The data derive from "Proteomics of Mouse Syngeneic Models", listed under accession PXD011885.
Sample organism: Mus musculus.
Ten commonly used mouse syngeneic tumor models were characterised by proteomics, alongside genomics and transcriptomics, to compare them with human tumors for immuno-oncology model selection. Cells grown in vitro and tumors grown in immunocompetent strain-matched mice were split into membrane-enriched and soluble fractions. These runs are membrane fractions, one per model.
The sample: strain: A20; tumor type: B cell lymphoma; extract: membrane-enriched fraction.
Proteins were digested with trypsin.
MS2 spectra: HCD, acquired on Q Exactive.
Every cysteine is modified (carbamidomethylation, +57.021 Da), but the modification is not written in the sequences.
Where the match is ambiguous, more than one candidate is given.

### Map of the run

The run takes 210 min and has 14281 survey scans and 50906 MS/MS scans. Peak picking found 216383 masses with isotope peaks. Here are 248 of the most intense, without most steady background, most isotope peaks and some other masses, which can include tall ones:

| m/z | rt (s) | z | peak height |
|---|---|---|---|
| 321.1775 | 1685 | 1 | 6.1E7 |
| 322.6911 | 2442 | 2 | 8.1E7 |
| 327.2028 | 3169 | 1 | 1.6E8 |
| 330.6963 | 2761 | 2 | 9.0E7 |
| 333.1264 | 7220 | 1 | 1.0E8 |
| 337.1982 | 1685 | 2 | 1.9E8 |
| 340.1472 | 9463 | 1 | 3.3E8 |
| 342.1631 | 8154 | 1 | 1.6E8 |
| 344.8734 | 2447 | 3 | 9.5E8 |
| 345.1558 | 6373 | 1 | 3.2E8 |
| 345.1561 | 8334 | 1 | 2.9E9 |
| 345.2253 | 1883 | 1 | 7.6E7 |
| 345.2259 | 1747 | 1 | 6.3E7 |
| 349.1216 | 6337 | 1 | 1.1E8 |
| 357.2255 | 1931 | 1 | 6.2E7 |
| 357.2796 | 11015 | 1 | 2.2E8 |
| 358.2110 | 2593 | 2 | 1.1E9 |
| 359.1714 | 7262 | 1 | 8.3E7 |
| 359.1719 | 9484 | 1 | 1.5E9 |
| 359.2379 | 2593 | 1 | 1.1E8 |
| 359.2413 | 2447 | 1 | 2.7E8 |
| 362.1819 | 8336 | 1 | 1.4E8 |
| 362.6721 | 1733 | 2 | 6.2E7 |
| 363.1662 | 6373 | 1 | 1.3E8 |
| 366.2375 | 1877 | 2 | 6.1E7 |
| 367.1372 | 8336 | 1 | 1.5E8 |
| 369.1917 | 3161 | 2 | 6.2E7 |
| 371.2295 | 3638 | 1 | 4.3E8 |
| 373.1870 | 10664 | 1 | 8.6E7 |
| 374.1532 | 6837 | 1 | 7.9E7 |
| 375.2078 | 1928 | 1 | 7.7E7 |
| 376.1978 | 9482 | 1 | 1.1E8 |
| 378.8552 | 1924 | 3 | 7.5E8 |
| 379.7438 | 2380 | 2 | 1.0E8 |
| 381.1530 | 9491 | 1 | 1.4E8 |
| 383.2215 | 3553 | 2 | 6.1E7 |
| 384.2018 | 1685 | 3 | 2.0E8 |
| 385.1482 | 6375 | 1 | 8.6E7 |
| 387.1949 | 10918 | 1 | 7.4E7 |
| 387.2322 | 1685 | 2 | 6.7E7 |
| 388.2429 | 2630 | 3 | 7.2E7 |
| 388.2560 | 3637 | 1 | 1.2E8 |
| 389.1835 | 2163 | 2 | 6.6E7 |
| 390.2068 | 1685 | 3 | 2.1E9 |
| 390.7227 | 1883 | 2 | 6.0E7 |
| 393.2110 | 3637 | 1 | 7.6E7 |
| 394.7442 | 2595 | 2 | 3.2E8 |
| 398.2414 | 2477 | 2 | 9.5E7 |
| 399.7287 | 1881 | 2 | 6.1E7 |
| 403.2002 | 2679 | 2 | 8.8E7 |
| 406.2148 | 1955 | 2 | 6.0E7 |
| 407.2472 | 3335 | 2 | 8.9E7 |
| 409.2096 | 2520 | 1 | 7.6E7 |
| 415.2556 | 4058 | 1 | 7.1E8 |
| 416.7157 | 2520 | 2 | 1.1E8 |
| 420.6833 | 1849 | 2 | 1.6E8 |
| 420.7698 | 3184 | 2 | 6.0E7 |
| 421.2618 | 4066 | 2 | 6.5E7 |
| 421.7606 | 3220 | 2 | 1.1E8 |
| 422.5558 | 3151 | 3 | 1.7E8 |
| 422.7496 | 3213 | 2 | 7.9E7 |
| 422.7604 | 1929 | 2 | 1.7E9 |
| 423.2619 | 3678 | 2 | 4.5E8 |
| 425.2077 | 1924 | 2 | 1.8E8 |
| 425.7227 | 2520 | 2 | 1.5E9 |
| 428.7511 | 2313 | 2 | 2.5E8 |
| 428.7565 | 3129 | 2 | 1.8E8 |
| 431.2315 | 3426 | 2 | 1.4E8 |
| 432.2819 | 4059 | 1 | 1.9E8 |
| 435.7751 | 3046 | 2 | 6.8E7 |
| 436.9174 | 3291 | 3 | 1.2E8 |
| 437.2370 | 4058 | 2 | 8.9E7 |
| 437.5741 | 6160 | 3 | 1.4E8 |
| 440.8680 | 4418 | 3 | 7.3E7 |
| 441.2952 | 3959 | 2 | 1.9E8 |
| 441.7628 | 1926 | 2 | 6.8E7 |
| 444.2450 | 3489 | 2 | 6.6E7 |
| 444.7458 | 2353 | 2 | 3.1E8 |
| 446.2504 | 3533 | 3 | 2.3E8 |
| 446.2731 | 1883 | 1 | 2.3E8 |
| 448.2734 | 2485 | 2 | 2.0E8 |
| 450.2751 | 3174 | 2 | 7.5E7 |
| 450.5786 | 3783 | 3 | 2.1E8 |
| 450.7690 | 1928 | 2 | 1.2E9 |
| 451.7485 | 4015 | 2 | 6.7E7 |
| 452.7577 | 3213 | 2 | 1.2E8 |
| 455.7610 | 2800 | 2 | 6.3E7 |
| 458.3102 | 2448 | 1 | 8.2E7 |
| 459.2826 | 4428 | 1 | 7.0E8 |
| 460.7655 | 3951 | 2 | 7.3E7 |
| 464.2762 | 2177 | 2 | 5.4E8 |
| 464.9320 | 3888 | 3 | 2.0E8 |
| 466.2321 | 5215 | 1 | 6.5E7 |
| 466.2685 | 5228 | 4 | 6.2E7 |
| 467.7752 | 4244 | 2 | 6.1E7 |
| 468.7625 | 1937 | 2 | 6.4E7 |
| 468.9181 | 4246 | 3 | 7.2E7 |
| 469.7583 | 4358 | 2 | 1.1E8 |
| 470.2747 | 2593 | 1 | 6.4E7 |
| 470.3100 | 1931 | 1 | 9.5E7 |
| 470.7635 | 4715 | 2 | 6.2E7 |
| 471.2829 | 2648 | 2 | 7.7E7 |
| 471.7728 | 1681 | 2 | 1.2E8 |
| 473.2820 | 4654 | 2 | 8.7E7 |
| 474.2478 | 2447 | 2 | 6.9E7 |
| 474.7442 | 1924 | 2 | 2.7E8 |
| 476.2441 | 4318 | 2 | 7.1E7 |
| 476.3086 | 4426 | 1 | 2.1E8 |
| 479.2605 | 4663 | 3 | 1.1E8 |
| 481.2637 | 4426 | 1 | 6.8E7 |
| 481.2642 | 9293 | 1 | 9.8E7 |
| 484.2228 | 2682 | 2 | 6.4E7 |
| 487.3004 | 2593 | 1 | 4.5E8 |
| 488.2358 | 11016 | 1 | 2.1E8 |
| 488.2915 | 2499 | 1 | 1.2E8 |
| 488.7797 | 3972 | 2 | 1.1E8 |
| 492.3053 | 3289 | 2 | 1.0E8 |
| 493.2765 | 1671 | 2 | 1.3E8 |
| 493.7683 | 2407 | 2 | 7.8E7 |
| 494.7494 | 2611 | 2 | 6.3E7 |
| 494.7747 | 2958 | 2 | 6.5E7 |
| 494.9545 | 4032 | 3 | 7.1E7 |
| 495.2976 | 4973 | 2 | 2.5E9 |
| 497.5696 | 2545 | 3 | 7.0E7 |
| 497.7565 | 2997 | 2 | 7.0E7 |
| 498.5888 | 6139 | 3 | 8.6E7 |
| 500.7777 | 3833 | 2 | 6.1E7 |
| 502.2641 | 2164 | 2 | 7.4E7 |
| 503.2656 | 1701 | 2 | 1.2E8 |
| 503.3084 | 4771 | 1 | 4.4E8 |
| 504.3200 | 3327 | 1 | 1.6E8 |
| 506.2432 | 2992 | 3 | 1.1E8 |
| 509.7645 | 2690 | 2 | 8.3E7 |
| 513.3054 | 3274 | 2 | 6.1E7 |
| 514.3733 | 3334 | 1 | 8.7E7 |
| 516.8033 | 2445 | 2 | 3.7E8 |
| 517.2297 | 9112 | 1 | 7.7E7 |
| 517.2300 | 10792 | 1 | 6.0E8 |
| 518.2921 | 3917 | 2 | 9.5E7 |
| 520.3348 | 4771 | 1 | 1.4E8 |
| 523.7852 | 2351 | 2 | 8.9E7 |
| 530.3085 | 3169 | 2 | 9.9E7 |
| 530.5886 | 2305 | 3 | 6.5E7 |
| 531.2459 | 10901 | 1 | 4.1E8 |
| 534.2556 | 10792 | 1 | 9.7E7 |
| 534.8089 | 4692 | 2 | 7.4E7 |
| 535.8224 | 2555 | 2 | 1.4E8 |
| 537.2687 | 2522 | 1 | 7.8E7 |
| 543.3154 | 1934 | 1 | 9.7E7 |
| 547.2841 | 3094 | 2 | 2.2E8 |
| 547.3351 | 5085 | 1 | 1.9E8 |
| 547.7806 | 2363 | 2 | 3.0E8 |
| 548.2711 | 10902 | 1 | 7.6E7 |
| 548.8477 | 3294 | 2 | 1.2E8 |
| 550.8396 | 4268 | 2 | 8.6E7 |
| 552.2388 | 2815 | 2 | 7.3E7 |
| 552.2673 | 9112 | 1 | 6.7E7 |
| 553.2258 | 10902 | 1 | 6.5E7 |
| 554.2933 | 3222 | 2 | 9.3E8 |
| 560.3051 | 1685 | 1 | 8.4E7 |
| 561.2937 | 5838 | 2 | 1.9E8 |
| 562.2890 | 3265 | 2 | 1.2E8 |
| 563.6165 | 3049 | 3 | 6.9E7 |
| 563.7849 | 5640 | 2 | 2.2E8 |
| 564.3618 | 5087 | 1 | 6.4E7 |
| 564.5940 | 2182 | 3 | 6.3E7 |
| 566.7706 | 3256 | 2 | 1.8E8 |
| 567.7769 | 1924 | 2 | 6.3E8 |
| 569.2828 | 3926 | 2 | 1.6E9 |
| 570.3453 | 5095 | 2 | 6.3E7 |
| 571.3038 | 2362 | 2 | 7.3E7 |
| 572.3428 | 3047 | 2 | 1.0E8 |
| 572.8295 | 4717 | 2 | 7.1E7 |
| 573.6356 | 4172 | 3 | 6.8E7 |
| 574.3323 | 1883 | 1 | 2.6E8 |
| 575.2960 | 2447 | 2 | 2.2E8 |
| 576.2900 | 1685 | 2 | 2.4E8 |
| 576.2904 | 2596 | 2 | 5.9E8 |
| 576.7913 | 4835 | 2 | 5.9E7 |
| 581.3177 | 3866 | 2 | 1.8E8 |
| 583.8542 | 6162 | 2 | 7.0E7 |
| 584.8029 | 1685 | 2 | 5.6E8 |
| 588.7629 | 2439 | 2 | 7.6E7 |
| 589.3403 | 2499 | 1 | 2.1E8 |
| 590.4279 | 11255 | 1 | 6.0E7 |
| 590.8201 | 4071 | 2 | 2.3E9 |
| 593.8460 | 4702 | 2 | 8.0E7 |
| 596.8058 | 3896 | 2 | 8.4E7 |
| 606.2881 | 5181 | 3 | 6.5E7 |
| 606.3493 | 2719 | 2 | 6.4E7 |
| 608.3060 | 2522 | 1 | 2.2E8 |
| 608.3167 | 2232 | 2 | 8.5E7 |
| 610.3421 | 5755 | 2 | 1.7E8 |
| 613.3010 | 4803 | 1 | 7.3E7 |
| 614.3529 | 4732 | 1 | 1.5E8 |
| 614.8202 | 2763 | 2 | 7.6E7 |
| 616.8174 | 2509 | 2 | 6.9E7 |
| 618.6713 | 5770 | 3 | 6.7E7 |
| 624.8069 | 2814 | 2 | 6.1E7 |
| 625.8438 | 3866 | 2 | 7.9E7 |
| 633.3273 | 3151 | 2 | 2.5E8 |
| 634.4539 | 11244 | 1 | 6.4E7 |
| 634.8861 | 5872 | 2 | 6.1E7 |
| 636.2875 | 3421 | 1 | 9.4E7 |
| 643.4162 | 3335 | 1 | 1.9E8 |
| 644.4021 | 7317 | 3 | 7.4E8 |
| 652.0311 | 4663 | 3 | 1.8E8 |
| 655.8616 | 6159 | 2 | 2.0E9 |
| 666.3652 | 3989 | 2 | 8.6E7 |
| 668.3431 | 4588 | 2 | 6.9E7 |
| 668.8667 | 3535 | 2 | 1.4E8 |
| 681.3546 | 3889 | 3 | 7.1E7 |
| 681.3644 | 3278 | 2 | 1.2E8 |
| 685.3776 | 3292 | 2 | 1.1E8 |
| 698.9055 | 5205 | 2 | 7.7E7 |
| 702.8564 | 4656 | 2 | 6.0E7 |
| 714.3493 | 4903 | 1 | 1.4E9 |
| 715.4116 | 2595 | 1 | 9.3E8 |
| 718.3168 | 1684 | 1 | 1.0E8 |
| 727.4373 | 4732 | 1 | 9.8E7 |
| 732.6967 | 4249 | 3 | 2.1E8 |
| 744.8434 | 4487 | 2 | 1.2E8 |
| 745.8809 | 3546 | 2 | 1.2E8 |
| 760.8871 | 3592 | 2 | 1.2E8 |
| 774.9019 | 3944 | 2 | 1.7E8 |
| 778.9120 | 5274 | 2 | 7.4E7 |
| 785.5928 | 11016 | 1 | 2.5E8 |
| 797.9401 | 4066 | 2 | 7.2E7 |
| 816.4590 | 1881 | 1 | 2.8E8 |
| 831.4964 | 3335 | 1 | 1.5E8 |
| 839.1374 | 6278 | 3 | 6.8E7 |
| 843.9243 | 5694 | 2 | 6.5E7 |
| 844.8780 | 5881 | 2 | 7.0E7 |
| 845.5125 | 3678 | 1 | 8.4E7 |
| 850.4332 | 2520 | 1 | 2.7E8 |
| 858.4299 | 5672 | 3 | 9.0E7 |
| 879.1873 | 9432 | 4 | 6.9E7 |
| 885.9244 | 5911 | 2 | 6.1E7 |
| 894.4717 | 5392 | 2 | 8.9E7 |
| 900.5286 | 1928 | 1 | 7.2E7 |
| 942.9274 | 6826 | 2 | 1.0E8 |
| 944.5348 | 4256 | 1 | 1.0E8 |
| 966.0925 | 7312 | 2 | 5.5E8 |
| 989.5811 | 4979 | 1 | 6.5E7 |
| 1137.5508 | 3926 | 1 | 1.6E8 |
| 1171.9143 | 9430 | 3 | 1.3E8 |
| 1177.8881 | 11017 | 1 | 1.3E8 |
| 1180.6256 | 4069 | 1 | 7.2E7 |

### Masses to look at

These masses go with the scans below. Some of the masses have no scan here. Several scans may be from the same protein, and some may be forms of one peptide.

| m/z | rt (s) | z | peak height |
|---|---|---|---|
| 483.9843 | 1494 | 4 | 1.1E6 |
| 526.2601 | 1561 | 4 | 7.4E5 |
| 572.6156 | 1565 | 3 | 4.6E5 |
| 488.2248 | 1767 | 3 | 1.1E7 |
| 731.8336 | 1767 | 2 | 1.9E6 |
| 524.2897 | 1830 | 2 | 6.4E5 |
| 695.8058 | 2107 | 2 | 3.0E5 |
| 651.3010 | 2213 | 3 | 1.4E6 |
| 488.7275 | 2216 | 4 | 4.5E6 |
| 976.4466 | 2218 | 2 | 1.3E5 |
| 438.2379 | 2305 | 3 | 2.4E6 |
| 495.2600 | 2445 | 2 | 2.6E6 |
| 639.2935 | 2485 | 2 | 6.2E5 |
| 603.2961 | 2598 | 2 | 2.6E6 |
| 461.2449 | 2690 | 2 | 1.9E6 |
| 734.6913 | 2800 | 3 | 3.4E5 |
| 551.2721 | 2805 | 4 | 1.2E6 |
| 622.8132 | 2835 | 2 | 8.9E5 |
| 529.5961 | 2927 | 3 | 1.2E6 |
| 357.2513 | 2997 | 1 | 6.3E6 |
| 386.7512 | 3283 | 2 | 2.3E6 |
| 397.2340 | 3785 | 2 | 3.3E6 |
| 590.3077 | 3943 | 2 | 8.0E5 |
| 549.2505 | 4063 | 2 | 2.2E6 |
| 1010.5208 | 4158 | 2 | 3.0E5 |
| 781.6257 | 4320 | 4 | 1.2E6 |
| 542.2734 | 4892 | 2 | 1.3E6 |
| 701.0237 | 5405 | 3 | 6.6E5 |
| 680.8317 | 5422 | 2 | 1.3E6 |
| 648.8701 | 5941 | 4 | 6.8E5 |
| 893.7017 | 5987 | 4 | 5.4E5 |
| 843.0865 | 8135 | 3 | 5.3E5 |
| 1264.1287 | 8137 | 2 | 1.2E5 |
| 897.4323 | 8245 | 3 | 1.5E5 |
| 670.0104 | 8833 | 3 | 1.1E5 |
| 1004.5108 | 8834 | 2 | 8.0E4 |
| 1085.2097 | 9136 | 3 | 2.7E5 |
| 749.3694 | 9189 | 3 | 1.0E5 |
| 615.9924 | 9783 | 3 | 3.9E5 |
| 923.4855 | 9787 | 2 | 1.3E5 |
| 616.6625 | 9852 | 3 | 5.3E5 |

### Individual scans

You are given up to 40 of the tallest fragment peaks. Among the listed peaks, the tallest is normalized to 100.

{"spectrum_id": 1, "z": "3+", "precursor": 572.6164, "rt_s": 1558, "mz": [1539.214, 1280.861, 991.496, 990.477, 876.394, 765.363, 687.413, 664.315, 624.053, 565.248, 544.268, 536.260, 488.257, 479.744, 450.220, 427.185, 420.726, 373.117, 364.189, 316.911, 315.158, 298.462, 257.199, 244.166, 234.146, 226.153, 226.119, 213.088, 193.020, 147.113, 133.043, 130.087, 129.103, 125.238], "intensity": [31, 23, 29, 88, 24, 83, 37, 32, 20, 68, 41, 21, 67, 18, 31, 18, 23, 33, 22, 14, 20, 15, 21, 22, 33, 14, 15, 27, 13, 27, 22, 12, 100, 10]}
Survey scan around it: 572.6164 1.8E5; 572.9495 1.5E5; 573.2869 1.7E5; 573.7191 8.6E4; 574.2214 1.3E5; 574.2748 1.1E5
Assignment: KKPDCPPQTVDSESK (secure, 99%)
Assignments:
  129.103 b2^2+
  990.477 y9
  765.363 y7
  565.248 y5
  544.268 y10^2+
  373.117 int PDC
  234.146 y2
  664.315 y6
  450.220 y4
  213.088 int PD
  147.113 y1
  876.394 y8-17
  133.043 imm. C(cam)
  257.199 b2
  315.158 b5^2+
  226.119 int PQ
  130.087 y1-17

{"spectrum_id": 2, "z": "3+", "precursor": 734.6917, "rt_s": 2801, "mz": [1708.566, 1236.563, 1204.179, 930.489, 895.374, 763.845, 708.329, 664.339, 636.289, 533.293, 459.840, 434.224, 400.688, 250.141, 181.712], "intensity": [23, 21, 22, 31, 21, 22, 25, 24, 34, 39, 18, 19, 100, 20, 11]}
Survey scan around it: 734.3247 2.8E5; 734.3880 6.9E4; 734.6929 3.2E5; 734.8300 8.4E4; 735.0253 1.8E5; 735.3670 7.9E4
Assignment: RRADGEDGVEGEPASLQTADK selected as M+1 (probable, 90%)
Assignments:
  400.688 b7^2+
  636.289 b12^2+
  930.489 y9
  763.845 b15^2+
  250.141 b4^2+
  434.224 y4

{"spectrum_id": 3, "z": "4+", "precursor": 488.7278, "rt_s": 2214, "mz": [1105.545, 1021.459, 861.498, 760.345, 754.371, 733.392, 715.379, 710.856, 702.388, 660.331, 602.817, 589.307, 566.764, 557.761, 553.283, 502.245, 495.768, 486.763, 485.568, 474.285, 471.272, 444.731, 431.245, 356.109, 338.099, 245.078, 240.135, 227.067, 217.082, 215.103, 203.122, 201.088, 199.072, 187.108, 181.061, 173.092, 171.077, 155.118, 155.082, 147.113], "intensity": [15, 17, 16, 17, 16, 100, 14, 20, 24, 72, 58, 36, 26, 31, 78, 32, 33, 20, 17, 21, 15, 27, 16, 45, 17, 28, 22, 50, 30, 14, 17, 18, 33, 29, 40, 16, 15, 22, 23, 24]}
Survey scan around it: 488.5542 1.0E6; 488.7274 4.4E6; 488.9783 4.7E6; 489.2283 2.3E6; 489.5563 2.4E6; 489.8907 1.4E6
Assignment: EDEASTDVDEKPKETMK (secure, 99%)
Assignments:
  733.392 y6
  553.283 y9^2+
  660.331 y11^2+
  602.817 y10^2+
  227.067 b2-18
  356.109 b3-18
  495.768 y8^2+
  217.082 a2
  187.108 int DV-28
  245.078 b2
  147.113 y1
  710.856 y12^2+
  486.763 y8-18^2+
  201.088 int EA
  173.092 int EA-28
  754.371 y13^2+
  431.245 y7^2+
  215.103 int DV
  715.379 y6-18

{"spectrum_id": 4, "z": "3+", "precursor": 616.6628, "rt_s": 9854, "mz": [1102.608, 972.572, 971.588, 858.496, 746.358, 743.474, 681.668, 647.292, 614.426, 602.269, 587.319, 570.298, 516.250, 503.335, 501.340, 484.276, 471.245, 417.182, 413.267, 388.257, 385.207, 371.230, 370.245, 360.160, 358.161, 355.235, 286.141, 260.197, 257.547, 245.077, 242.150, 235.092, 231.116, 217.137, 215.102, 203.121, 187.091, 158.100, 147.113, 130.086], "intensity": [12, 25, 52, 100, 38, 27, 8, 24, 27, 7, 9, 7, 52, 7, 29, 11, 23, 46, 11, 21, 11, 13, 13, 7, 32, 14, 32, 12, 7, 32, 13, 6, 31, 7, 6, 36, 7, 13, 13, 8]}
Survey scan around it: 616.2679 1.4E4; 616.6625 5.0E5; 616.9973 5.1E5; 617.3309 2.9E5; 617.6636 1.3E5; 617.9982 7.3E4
Assignment: MVVDAVMMLDELLQLK (secure, 98%)
Assignments:
  858.496 y7
  971.588 y8
  516.250 b5
  417.182 int DAVM
  746.358 b7
  203.121 a2
  358.161 int LDE
  245.077 int DE
  286.141 int VDA
  231.116 b2
  501.340 y4
  743.474 y6
  614.426 y5
  471.245 int LDEL
  388.257 y3
  355.235 int LLQ
  371.230 y3-17
  242.150 int LQ
  147.113 y1
  370.245 y3-18
  1102.608 y9
  260.197 y2
  385.207 int VVDA
  484.276 int ELLQ
  130.086 y1-17
  360.160 int MLD
  215.102 int VD

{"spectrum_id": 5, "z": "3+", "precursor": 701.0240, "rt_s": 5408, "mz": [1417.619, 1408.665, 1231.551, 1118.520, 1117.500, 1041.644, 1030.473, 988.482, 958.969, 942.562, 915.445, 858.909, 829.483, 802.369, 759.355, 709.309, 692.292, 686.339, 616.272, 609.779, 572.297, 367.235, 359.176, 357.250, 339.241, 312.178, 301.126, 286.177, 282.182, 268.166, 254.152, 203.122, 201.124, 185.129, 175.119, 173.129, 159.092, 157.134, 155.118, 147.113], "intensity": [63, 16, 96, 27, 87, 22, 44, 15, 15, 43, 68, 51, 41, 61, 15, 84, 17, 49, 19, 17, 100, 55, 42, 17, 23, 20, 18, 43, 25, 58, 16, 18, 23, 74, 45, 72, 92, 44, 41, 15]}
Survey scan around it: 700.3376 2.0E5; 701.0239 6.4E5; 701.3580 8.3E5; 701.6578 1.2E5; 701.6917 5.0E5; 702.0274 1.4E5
Assignment: LATVISVWNSDTQNPYHR (secure, 99%)
Assignments:
  572.297 y4
  1231.551 y10
  159.092 imm. W
  1117.500 y9
  709.309 y11^2+
  185.129 b2
  173.129 int TV-28
  915.445 y7
  1417.619 y11
  802.369 y13^2+
  268.166 b3-18
  367.235 b4-18
  858.909 y14^2+
  686.339 y5
  175.119 y1
  1030.473 y8
  157.134 a2
  286.177 b3
  201.124 int TV
  312.178 y2
  616.272 y10^2+
  958.969 y16^2+

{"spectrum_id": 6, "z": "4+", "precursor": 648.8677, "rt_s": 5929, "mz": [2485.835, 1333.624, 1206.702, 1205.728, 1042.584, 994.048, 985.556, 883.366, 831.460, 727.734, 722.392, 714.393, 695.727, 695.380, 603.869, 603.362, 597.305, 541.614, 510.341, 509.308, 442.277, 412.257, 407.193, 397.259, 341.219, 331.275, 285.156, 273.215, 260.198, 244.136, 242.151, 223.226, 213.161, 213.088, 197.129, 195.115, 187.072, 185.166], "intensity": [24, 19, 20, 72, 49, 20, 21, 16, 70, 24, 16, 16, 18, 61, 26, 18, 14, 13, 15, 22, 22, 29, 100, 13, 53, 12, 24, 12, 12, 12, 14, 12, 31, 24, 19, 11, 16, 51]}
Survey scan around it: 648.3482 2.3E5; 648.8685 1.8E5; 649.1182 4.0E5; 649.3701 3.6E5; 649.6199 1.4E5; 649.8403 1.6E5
Assignment: VLQAPPPDIGNGEVPKELVELHLK (probable, 90%)
Assignments:
  407.193 int PPPD
  1205.728 y10
  831.460 y15^2+
  695.380 y19^3+
  341.219 b3
  185.166 a2
  1042.584 y19^2+
  213.161 b2
  412.257 b4
  603.869 y10^2+ isotope
  285.156 int IGN
  727.734 y20^3+
  213.088 int PD
  509.308 b5
  994.048 y18^2+
  197.129 int VP
  603.362 y10^2+
  187.072 int GE
  510.341 y4
  242.151 int LQ
  397.259 y3
  260.198 y2
  195.115 int PP

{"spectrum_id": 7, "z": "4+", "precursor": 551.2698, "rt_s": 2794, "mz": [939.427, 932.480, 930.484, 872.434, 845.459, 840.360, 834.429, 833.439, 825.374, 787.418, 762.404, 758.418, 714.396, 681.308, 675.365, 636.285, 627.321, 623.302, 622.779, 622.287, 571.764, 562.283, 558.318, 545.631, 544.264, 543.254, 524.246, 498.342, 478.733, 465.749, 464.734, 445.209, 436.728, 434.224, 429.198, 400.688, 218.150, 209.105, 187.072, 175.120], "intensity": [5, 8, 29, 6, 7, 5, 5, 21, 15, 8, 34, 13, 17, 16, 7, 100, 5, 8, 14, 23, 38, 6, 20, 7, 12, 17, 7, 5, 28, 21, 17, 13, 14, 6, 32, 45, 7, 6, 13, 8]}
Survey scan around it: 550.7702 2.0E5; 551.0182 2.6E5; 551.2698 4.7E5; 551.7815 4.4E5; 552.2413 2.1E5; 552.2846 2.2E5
Assignment: RRADGEDGVEGEPASLQTADK selected as M+1 (secure, 99%)
Assignments:
  636.285 b12^2+
  400.688 b7^2+
  571.764 b11^2+
  762.404 y7
  429.198 b8^2+
  930.484 y9
  478.733 b9^2+
  465.749 y9^2+
  833.439 y8
  543.254 b10^2+
  187.072 int AD
  623.302 y12^2+
  675.365 y6
  209.105 y4-17^2+
  434.224 y4
  562.283 y5
  840.360 b8-17
  939.427 b9-17

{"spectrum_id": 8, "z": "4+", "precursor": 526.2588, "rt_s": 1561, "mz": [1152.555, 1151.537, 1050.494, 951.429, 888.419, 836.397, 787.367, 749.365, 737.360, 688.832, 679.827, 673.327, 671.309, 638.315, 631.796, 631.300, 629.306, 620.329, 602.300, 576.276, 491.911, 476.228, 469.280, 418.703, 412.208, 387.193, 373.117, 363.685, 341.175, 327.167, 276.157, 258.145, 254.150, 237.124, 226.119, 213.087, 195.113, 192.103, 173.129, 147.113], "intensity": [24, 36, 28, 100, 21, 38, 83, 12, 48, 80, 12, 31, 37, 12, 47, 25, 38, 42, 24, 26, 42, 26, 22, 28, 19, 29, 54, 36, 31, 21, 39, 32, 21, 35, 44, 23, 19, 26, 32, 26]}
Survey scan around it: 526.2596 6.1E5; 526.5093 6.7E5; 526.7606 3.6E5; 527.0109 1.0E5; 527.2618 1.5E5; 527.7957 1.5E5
Compared with scan 1, this peptide measures about 386.18 Da heavier. The peaks in common include that scan's y1. Moved by the same mass: scan 1's y2 to 620.329 (y5 here), y4 to 836.397 (y7 here), y5 to 951.429 (y8 here), y6 to 1050.494 (y9 here), y7 to 1151.537 (y10 here).
Assignment: KKPDCPPQTVDSESKEEK (secure, 99%)
Assignments:
  951.429 y8
  688.832 y12^2+
  373.117 int PDC
  737.360 y13^2+
  631.796 y11-17^2+
  226.119 int PQ
  620.329 y5
  491.911 y13^3+
  276.157 y2
  629.306 b5
  836.397 y7
  1151.537 y10
  363.685 b6^2+
  258.145 y2-18
  387.193 y3-18
  418.703 y7^2+
  1050.494 y9
  576.276 y10^2+
  147.113 y1
  631.300 y11-18^2+
  213.087 int PD
  469.280 b4
  327.167 int PQT
  412.208 b7^2+
  195.113 int PP
  679.827 y12-18^2+
  749.365 y6
  638.315 int PPQTVD

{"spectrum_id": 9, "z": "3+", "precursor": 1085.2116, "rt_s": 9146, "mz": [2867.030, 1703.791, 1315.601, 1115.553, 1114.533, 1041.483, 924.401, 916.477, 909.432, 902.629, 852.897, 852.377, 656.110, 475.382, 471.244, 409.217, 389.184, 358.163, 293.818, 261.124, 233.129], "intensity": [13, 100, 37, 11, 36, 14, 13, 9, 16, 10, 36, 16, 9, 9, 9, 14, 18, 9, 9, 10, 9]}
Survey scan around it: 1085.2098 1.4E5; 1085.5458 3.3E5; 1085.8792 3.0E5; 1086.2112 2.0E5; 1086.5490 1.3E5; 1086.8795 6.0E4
Assignment: IEDLLSGEGEAPILLPYQFQMEEIESFR (probable, 90%)
Assignments:
  1703.791 y13
  1315.601 y10
  1114.533 b11
  389.184 int PYQ
  909.432 y7
  852.377 y13^2+
  409.217 y3
  261.124 y4-17^2+
  358.163 b3
  471.244 b4

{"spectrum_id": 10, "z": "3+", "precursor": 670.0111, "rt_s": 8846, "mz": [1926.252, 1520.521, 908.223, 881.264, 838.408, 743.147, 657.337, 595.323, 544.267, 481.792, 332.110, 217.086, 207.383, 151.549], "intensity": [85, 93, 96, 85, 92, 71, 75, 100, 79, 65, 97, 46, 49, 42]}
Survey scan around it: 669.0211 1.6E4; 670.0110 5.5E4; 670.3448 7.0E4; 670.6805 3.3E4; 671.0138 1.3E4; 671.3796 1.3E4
Assignment: DTDVIIWDVINESGLYR (probable, 90%)
Assignments:
  595.323 y5
  332.110 b3
  838.408 y7
  544.267 b5
  657.337 b6
  217.086 b2

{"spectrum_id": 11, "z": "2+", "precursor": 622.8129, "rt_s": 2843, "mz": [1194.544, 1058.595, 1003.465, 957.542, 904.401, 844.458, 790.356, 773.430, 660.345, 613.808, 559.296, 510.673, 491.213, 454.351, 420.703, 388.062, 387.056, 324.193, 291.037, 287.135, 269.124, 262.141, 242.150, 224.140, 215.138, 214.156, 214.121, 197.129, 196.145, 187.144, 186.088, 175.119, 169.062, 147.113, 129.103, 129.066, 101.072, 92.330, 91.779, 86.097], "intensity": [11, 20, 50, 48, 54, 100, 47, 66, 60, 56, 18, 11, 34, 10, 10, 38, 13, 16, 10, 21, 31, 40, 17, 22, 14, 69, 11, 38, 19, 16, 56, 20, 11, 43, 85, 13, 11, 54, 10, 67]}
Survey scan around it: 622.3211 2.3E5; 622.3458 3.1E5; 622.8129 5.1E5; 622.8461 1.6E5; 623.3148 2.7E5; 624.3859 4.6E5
Assignment: QLVNGEINDDK (secure, 99%)
Assignments:
  129.103 y1-18
  214.156 a2
  86.097 imm. L/I
  613.808 precursor-18^2+
  904.401 y8
  1003.465 y9
  790.356 y7
  147.113 y1
  262.141 y2
  491.213 y4
  224.140 b2-18
  242.150 b2
  324.193 b3-17
  101.072 a1

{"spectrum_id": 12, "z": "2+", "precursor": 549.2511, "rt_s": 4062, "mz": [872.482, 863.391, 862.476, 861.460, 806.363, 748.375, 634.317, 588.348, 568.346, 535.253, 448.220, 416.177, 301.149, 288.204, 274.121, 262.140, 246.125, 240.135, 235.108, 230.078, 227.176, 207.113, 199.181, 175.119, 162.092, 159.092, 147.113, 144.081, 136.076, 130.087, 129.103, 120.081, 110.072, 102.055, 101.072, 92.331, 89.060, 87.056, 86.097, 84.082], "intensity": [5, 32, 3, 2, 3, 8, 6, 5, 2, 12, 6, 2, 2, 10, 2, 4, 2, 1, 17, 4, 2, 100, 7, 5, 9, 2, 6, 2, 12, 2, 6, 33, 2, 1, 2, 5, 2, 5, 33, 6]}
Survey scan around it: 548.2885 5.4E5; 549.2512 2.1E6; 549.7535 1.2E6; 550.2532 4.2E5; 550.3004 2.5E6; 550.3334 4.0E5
Assignment: SFGGDVSWDK (secure, 99%)
Assignments:
  207.113 a2
  120.081 imm. F
  863.391 y8
  235.108 b2
  535.253 y4
  147.113 y1
  634.317 y5
  448.220 y3
  129.103 y1-18
  84.082 imm. K-17
  262.140 y2
  230.078 int GGD
  806.363 y7
  274.121 b3-18
  159.092 imm. W
  130.087 y1-17

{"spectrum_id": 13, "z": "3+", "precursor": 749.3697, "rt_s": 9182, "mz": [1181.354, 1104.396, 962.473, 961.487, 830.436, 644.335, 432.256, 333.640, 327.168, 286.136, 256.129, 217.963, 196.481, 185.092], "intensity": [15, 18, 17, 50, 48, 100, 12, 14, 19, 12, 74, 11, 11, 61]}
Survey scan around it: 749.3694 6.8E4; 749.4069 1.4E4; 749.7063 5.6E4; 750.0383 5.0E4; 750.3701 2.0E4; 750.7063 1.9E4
Assignment: (ac)-AAAAEEGMSAAALVMSVPDSIGR (probable, 90%)
Assignments:
  644.335 y6
  256.129 b3
  185.092 b2
  961.487 y9
  830.436 y8
  327.168 b4
  432.256 y4

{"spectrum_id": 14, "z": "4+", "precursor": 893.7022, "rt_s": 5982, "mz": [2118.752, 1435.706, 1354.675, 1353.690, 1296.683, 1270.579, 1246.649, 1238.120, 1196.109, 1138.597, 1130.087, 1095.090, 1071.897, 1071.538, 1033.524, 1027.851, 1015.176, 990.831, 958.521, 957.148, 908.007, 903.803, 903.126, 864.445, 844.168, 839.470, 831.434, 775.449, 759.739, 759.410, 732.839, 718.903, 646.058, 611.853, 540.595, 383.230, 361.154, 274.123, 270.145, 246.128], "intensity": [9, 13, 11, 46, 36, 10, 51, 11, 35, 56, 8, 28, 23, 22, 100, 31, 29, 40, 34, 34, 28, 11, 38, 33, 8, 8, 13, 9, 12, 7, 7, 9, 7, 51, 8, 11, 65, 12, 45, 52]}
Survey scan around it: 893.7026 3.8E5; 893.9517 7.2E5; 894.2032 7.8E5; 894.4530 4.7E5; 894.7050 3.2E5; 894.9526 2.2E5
Assignment: SLCIGATYDVTDSCITHQIVDRPGQQTPIIGR (secure, 99%)
Assignments:
  1033.524 y28^3+
  361.154 b3
  1138.597 y20^2+
  246.128 int LC-28
  611.853 y11^2+
  1246.649 y22^2+
  1353.690 y24^2+
  990.831 y26^3+
  1196.109 y21^2+
  958.521 y17^2+
  957.148 y25^3+
  864.445 y23^3+
  1095.090 y19^2+
  908.007 y16^2+
  831.434 y22^3+
  274.123 int LC
  759.739 y20^3+ isotope
  1238.120 y22-17^2+
  775.449 y14^2+
  718.903 y13^2+
  1130.087 y20-17^2+
  839.470 y15^2+
  759.410 y20^3+

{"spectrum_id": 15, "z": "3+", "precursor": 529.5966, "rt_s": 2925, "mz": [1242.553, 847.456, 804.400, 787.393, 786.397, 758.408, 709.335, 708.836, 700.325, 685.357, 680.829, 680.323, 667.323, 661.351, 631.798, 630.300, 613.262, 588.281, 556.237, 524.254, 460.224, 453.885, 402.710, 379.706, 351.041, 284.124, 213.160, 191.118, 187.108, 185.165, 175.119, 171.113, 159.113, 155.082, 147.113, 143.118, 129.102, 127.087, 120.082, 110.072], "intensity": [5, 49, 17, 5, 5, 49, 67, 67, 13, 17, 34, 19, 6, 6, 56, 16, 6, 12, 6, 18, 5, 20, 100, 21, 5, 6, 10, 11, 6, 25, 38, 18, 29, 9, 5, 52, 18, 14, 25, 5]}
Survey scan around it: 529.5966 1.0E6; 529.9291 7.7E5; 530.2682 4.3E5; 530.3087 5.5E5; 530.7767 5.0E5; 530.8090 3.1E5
Assignment: GLGPSQQDPNRFDR (secure, 99%)
Assignments:
  402.710 y6^2+
  709.335 y12^2+ isotope
  708.836 y12^2+
  631.798 y10^2+
  143.118 a2
  175.119 y1
  120.082 imm. F
  453.885 y11^3+
  680.323 y11^2+
  524.254 y8^2+
  171.113 b2
  630.300 int PNRFD
  127.087 int GP-28
  700.325 y12-17^2+
  588.281 y9^2+
  155.082 int GP
  556.237 int PSQQD
  787.393 y6-17
  460.224 y7^2+
  786.397 y6-18

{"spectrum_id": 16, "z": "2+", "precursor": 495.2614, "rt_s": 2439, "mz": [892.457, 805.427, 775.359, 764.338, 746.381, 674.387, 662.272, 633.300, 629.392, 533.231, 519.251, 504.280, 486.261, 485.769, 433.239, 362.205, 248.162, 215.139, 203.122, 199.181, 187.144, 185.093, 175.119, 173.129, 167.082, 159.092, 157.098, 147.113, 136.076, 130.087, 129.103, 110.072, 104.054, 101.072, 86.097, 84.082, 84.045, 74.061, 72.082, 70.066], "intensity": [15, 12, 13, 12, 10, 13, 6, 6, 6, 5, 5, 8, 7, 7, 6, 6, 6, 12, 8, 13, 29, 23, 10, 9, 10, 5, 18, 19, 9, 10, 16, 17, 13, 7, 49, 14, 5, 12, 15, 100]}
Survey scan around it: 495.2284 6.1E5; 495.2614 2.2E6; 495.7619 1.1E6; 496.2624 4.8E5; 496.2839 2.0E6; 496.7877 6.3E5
Assignment: PSMGLAANTK (secure, 99%)
Assignments:
  70.066 imm. P
  86.097 imm. L/I
  185.093 b2
  147.113 y1
  157.098 a2
  129.103 y1-18
  892.457 y9
  84.082 imm. K-17
  104.054 imm. M
  674.387 y7
  74.061 imm. T
  805.427 y8
  130.087 y1-17
  167.082 b2-18
  504.280 y5
  433.239 y4
  248.162 y2
  362.205 y3

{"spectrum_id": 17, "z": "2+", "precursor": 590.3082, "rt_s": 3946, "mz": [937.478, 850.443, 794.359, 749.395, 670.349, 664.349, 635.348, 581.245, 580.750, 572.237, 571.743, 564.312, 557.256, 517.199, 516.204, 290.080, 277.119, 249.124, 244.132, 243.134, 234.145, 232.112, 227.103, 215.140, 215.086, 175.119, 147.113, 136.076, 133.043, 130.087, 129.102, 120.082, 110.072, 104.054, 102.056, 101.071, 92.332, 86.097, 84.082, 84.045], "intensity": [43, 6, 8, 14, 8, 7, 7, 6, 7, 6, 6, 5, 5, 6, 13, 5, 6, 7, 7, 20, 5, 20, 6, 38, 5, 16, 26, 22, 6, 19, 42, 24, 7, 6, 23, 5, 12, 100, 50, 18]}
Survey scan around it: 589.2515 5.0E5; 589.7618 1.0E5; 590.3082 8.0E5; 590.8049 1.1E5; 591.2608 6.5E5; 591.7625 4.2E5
Assignment: LESTNAFLER (secure, 99%)
Assignments:
  86.097 imm. L/I
  937.478 y8
  215.140 a2
  120.082 imm. F
  102.056 imm. E
  243.134 b2
  84.045 imm. E-18
  175.119 y1
  749.395 y6
  635.348 y5
  850.443 y7
  564.312 y4

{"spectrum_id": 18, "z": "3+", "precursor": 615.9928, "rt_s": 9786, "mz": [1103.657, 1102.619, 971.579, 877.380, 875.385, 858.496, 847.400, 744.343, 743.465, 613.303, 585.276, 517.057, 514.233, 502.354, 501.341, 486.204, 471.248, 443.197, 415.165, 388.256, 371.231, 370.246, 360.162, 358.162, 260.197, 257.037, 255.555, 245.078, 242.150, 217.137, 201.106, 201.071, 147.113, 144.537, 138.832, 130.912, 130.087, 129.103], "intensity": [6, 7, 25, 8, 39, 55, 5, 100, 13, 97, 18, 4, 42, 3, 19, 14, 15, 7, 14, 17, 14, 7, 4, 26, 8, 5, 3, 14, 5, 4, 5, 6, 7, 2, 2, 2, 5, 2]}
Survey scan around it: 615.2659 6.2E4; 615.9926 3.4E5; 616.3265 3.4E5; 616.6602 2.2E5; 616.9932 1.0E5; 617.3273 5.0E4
Relative to scan 4, this peptide measures about 2.01 Da lighter. The peaks in common include that scan's y1, y2, y3, y4, y6, y7, y8 and y9. Shifted by that mass: that scan's b5 to 514.233, b7 to 744.343.
Assignment: M(ox)VVD(-h2o)AVMMLDELLQLK (probable, 85%)
Assignments:
  744.343 b7
  613.303 b6
  858.496 y7
  514.233 b5
  875.385 b8
  358.162 int LDE
  971.579 y8
  501.341 y4
  388.256 y3
  471.248 int LDEL
  371.231 y3-17
  245.078 int DE
  743.465 y6
  260.197 y2
  1102.619 y9
  443.197 b4
  370.246 y3-18
  147.113 y1
  242.150 int LQ
  130.087 y1-17
  360.162 int MLD
  129.103 y1-18

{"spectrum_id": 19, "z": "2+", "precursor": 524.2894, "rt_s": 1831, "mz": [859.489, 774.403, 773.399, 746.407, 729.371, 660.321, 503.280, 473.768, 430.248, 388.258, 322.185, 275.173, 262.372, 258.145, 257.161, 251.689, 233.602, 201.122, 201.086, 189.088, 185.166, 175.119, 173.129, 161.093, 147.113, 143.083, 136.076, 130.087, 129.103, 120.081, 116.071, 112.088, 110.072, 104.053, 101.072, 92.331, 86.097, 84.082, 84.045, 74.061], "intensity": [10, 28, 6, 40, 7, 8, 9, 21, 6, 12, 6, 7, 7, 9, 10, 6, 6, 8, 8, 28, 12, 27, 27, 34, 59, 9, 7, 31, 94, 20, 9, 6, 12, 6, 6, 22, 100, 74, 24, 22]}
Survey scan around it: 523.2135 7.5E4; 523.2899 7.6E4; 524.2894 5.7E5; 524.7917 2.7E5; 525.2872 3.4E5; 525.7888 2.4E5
Assignment: TSIDKDIQK (secure, 99%)
Assignments:
  86.097 imm. L/I
  129.103 y1-18
  84.082 imm. K-17
  147.113 y1
  746.407 y6
  161.093 a2
  130.087 y1-17
  189.088 b2
  173.129 int SI-28
  84.045 imm. Q-17
  74.061 a1
  473.768 y8^2+
  388.258 y3
  257.161 y2-18
  859.489 y7
  258.145 y2-17
  503.280 y4
  660.321 b6
  201.122 int SI
  729.371 y6-17
  275.173 y2
  430.248 y7^2+
  101.072 imm. Q
  773.399 b7

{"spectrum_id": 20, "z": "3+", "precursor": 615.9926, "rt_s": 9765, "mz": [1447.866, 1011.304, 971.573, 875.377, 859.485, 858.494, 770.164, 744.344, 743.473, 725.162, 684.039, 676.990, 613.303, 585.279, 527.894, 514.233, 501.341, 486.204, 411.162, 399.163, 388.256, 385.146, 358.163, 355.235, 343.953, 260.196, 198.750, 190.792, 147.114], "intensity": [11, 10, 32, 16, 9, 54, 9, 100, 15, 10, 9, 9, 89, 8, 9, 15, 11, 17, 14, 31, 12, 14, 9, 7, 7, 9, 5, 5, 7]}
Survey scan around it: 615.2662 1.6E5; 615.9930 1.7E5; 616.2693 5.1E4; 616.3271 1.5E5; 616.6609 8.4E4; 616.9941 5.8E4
Same precursor as scan 18 and at about the same time. Shared peaks include that scan's b8, y1, y2, y3, y4, y6, y7 and y8.
Assignment: M(ox)VVD(-h2o)AVMMLDELLQLK (probable, 85%)
Assignments:
  744.344 b7
  613.303 b6
  858.494 y7
  971.573 y8
  875.377 b8
  514.233 b5
  743.473 y6
  388.256 y3
  501.341 y4
  260.196 y2
  358.163 int LDE
  355.235 int LLQ
  147.114 y1

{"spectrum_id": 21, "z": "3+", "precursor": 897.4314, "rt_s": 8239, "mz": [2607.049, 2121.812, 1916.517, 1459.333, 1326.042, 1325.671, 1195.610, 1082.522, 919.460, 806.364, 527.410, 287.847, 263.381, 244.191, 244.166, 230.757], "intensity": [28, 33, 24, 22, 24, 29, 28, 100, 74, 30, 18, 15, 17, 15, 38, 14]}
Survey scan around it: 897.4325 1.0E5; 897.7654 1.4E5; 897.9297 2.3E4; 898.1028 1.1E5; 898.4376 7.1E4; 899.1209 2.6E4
Assignment: LCDSLTSFSQNLELYLDTTNMPK (uncertain, 60%)
Assignments:
  1082.522 y9
  919.460 y8
  244.166 y2
  806.364 y7
  1195.610 y10

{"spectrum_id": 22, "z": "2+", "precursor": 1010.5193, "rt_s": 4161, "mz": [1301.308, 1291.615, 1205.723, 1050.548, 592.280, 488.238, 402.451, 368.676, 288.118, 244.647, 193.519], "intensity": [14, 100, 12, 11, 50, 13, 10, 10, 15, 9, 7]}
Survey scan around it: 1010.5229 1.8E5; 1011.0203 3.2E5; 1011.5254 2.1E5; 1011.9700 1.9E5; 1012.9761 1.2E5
Assignment: ATDLSLKPTLSATEPCSTK (uncertain, 60%)
Assignments:
  1291.615 y12
  592.280 y5
  288.118 b3
  488.238 b5

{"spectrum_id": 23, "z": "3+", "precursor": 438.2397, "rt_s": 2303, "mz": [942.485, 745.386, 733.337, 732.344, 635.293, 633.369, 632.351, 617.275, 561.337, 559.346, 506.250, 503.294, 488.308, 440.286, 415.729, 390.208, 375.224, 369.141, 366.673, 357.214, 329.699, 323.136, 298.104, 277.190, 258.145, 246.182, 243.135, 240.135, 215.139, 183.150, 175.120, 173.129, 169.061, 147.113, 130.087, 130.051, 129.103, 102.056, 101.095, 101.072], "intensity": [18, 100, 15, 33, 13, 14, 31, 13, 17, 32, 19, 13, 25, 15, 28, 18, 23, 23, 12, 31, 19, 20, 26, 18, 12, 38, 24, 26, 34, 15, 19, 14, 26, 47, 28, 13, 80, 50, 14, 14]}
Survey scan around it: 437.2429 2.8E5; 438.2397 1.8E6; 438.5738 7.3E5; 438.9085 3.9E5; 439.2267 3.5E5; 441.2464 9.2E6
Assignment: LEKPLPETEEK (secure, 99%)
Assignments:
  129.103 y1-18
  102.056 imm. E
  147.113 y1
  215.139 a2
  732.344 y6
  130.087 y1-17
  243.135 b2
  506.250 y4
  942.485 y8
  635.293 y5
  617.275 y5-18
  258.145 y2-18
  366.673 y6^2+

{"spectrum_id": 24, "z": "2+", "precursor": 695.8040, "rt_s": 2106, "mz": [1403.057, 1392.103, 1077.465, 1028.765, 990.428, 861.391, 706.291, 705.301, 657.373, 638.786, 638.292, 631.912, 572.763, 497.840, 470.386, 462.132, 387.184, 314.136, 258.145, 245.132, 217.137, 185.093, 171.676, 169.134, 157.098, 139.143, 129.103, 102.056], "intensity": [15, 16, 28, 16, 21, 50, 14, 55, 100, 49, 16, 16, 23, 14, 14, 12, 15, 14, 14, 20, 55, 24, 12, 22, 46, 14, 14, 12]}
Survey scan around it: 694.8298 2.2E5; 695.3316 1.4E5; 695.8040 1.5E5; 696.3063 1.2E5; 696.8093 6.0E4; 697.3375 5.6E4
Assignment: SPESEGVGAGDEEK (probable, 90%)
Assignments:
  705.301 y7
  861.391 y9
  157.098 a2
  1077.465 y11
  185.093 b2
  990.428 y10
  387.184 y3-18
  258.145 y2-18
  314.136 b3
  129.103 y1-18
  102.056 imm. E

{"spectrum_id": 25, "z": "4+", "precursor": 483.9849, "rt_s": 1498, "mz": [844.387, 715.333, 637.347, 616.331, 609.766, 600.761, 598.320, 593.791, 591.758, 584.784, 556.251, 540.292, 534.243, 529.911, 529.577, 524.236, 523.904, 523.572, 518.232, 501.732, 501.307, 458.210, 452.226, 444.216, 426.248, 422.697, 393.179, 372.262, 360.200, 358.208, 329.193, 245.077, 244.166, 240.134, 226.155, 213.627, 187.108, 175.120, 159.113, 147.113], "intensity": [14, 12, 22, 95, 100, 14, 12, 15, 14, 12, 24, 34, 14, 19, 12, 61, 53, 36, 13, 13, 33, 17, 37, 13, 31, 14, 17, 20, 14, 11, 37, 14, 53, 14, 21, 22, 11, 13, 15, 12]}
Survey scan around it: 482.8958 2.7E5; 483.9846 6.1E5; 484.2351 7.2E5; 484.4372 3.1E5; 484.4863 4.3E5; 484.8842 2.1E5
Assignment: REGKEDEASTDVDEKPK (secure, 99%)
Assignments:
  609.766 b11^2+
  616.331 y5
  244.166 y2
  501.307 y4
  226.155 y2-18
  372.262 y3
  458.210 b8^2+
  844.387 b7
  245.077 int ED
  422.697 b7^2+
  600.761 b11-18^2+
  501.732 b9^2+
  715.333 b6
  598.320 y5-18
  147.113 y1
  358.208 y6^2+

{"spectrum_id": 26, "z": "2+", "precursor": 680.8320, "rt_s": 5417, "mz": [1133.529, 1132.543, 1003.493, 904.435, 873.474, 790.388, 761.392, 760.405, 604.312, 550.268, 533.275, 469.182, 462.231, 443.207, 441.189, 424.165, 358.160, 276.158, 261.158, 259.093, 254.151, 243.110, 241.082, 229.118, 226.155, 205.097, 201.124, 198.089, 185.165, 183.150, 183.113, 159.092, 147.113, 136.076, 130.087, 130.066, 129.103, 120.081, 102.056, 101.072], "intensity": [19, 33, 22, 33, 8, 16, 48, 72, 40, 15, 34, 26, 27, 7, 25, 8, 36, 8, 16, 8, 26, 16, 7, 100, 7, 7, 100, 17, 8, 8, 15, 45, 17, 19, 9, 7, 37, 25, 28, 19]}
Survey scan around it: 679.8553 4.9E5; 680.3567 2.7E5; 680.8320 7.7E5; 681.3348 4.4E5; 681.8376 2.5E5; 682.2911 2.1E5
Assignment: VEEVNWAAWEK (secure, 99%)
Assignments:
  201.124 a2
  229.118 b2
  159.092 imm. W
  604.312 y5
  129.103 y1-18
  358.160 b3
  533.275 y4
  904.435 y7
  1132.543 y9
  102.056 imm. E
  462.231 y3
  1003.493 y8
  147.113 y1
  790.388 y6
  130.087 y1-17
  276.158 y2
  259.093 int EE
  443.207 int NWAA
  241.082 int EE-18

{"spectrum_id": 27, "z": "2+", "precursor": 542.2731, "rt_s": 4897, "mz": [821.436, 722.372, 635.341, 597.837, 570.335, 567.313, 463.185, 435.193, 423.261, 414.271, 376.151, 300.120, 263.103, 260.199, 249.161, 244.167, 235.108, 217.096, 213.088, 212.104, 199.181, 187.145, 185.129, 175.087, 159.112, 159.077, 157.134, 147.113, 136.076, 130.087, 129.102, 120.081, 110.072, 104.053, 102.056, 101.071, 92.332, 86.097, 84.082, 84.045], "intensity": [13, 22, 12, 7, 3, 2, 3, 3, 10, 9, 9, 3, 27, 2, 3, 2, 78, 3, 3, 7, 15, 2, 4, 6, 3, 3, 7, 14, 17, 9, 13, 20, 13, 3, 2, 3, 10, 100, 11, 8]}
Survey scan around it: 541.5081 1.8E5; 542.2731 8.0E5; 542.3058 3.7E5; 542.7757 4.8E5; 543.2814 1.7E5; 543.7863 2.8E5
Assignment: DFVSPDYLK (secure, 99%)
Assignments:
  86.097 imm. L/I
  235.108 a2
  263.103 b2
  722.372 y6
  120.081 imm. F
  136.076 imm. Y
  147.113 y1
  129.102 y1-18
  821.436 y7
  635.341 y5
  84.082 imm. K-17
  423.261 y3
  130.087 y1-17
  376.151 int PDY
  463.185 int SPDY
  300.120 int SPD
  213.088 int PD
  260.199 y2

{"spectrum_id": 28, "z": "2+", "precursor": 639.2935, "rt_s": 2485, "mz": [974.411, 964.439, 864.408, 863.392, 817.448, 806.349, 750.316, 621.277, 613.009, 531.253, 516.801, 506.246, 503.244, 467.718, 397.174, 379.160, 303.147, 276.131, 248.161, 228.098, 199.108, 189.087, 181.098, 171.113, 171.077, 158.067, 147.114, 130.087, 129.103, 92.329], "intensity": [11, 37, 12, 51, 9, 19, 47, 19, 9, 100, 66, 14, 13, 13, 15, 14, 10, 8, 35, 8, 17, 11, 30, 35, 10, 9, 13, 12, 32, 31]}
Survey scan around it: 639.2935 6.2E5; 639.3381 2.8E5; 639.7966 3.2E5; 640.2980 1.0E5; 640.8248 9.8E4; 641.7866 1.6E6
Assignment: ESPTLEDEETK (secure, 99%)
Assignments:
  531.253 y9^2+
  863.392 y7
  750.316 y6
  964.439 y8
  248.161 y2
  171.113 int PT-28
  129.103 y1-18
  181.098 int PT-18
  621.277 y5
  199.108 int PT
  397.174 b4-18
  506.246 y4
  147.114 y1
  130.087 y1-17
  189.087 a2

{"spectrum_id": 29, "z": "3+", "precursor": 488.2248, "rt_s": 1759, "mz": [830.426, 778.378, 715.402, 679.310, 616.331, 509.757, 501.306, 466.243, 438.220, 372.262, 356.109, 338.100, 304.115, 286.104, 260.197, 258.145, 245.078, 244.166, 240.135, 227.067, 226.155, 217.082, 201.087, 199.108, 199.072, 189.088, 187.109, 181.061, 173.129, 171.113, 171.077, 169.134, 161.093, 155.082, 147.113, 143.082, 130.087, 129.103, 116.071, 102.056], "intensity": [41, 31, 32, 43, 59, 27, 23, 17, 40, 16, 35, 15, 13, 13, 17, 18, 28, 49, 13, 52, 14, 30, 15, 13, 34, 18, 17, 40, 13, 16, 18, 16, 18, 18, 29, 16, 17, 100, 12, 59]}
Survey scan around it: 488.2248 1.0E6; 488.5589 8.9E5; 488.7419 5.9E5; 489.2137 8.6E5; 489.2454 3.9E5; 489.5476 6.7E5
Against scan 25, this peptide measures about 470.26 Da lighter. Shared peaks include that scan's y1, y2, y3, y4 and y5. Shifted by that mass: that scan's b6 to 245.078 (b2 here).
Assignment: EDEASTDVDEKPK (secure, 99%)
Assignments:
  129.103 y1-18
  102.056 a1
  616.331 y5
  227.067 b2-18
  244.166 y2
  830.426 y7
  356.109 b3-18
  715.402 y6
  217.082 a2
  147.113 y1
  245.078 b2
  509.757 y9^2+
  501.306 y4
  161.093 int ST-28
  189.088 int ST
  258.145 int EK
  171.077 int ST-18
  130.087 y1-17
  466.243 y8^2+
  372.262 y3
  201.087 int EA
  226.155 y2-18
  240.135 int EK-18
  304.115 int STD
  286.104 int STD-18

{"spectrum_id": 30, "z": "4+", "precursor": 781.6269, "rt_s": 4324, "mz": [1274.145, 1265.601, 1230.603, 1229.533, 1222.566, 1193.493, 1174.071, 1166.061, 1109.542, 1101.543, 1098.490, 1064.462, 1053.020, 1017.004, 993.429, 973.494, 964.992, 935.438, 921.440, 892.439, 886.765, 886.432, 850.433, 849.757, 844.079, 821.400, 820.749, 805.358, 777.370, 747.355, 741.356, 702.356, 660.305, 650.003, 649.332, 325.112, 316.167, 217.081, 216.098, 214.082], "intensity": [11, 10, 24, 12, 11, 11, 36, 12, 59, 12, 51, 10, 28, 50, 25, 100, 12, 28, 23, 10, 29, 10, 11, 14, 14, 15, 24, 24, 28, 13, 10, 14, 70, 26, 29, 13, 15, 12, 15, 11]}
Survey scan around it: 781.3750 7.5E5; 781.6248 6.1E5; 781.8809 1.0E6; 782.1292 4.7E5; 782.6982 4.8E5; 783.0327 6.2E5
Assignment: GSSESQSLENASPEILKEDSESSREEVAK selected as M+1 (probable, 90%)
Assignments:
  973.494 y17^2+
  1109.542 y20^2+
  1017.004 y18^2+
  1174.071 y21^2+
  649.332 y17^3+
  935.438 b18-17^2+
  820.749 y22^3+
  1230.603 y22^2+
  921.440 y25^3+
  216.098 int SQ
  849.757 y23^3+
  747.355 y13^2+
  964.992 y17-17^2+
  217.081 int SE
  214.082 b3-18
  1274.145 y23^2+
  1265.601 b24-18^2+
  892.439 y24^3+

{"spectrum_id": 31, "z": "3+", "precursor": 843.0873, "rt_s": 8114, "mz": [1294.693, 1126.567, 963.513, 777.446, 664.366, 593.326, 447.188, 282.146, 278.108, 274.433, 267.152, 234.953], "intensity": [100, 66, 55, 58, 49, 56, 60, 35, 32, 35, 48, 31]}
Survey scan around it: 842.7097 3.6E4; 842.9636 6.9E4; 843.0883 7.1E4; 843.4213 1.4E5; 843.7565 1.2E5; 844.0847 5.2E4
Assignment: GQGVYLGMPGCLPAYDALAGEFIK (probable, 90%)
Assignments:
  1126.567 y10
  447.188 int PAYD
  777.446 y7
  593.326 y5
  963.513 y9
  664.366 y6

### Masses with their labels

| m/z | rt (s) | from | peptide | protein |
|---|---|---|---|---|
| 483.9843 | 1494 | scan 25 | REGKEDEASTDVDEKPK | Slc16a1 |
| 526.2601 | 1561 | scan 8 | KKPDCPPQTVDSESKEEK | Rsf1 |
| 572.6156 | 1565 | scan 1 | KKPDCPPQTVDSESK | Rsf1 |
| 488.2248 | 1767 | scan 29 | EDEASTDVDEKPK | Slc16a1 |
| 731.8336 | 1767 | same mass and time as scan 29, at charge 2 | EDEASTDVDEKPK | Slc16a1 |
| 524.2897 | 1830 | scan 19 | TSIDKDIQK | Rsf1 |
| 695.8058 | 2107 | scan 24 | SPESEGVGAGDEEK | Mphosph8 |
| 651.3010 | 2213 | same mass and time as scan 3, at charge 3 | EDEASTDVDEKPKETMK | Slc16a1 |
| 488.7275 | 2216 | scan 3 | EDEASTDVDEKPKETMK | Slc16a1 |
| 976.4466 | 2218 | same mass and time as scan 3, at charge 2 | EDEASTDVDEKPKETMK | Slc16a1 |
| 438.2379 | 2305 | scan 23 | LEKPLPETEEK | Rsf1 |
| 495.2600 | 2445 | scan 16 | PSMGLAANTK | Slc16a1 |
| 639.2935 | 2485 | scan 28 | ESPTLEDEETK | Rsf1 |
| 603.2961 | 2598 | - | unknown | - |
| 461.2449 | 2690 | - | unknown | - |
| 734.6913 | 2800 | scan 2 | RRADGEDGVEGEPASLQTADK selected as M+1 | Rsf1 |
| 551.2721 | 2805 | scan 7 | RRADGEDGVEGEPASLQTADK selected as M+1 | Rsf1 |
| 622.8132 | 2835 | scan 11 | QLVNGEINDDK | Rsf1 |
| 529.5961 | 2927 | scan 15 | GLGPSQQDPNRFDR | Trpv2 |
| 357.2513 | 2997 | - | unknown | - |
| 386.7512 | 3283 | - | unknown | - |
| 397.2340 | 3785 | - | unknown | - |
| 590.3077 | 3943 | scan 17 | LESTNAFLER | Mphosph8 |
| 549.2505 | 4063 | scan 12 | SFGGDVSWDK | Pes1 |
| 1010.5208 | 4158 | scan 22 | ATDLSLKPTLSATEPCSTK (uncertain) | Rsf1, if the peptide is right |
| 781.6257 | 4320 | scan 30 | GSSESQSLENASPEILKEDSESSREEVAK selected as M+1 | Rsf1 |
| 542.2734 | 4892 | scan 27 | DFVSPDYLK | Gde1 |
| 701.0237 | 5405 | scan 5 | LATVISVWNSDTQNPYHR | Gemin4 |
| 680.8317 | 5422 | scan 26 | VEEVNWAAWEK | Trpv2 |
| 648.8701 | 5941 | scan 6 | VLQAPPPDIGNGEVPKELVELHLK | Rsf1 |
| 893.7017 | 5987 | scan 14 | SLCIGATYDVTDSCITHQIVDRPGQQTPIIGR | Pes1 |
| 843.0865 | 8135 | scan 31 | GQGVYLGMPGCLPAYDALAGEFIK | Erp29 |
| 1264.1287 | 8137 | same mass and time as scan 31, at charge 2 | GQGVYLGMPGCLPAYDALAGEFIK | Erp29 |
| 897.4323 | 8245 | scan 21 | LCDSLTSFSQNLELYLDTTNMPK (uncertain) | Gemin4, if the peptide is right |
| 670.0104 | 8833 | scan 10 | DTDVIIWDVINESGLYR | Wdr3 |
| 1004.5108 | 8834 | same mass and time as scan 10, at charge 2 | DTDVIIWDVINESGLYR | Wdr3 |
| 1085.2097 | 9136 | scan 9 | IEDLLSGEGEAPILLPYQFQMEEIESFR | Ddx56 |
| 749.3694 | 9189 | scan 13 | (ac)-AAAAEEGMSAAALVMSVPDSIGR | Mphosph8 |
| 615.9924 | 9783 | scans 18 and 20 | M(ox)VVD(-h2o)AVMMLDELLQLK | Cct7 |
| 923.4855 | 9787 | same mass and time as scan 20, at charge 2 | M(ox)VVD(-h2o)AVMMLDELLQLK | Cct7 |
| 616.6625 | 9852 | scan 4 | MVVDAVMMLDELLQLK | Cct7 |

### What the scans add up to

- Scans 1, 2, 6, 7, 8, 11, 19, 23, 28 and 30: 9 peptides of Remodeling and spacing factor 1 (Rsf1, E9PWW9). These scans cover residues 55-78, 231-241, 300-310, 444-454, 598-606, 657-685, 747-764 and 802-822 of its 1441 residues. Scan 22 may belong here too.
- Scans 3, 16, 25 and 29: 4 peptides of Monocarboxylate transporter 1 (Slc16a1, P53986). These scans cover residues 307-316 and 453-473 of its 493 residues.
- Scans 12 and 14: 2 peptides of Pescadillo homolog (Pes1, Q9EQ61). These scans cover residues 348-389 of its 584 residues.
- Scans 13, 17 and 24: 3 peptides of M-phase phosphoprotein 8 (Mphosph8, Q3TYA6). These scans cover residues 2-38 and 346-355 of its 858 residues.
- Scans 15 and 26: 2 peptides of Transient receptor potential cation channel subfamily V member 2 (Trpv2, Q9WTR1). These scans cover residues 59-72 and 702-712 of its 756 residues.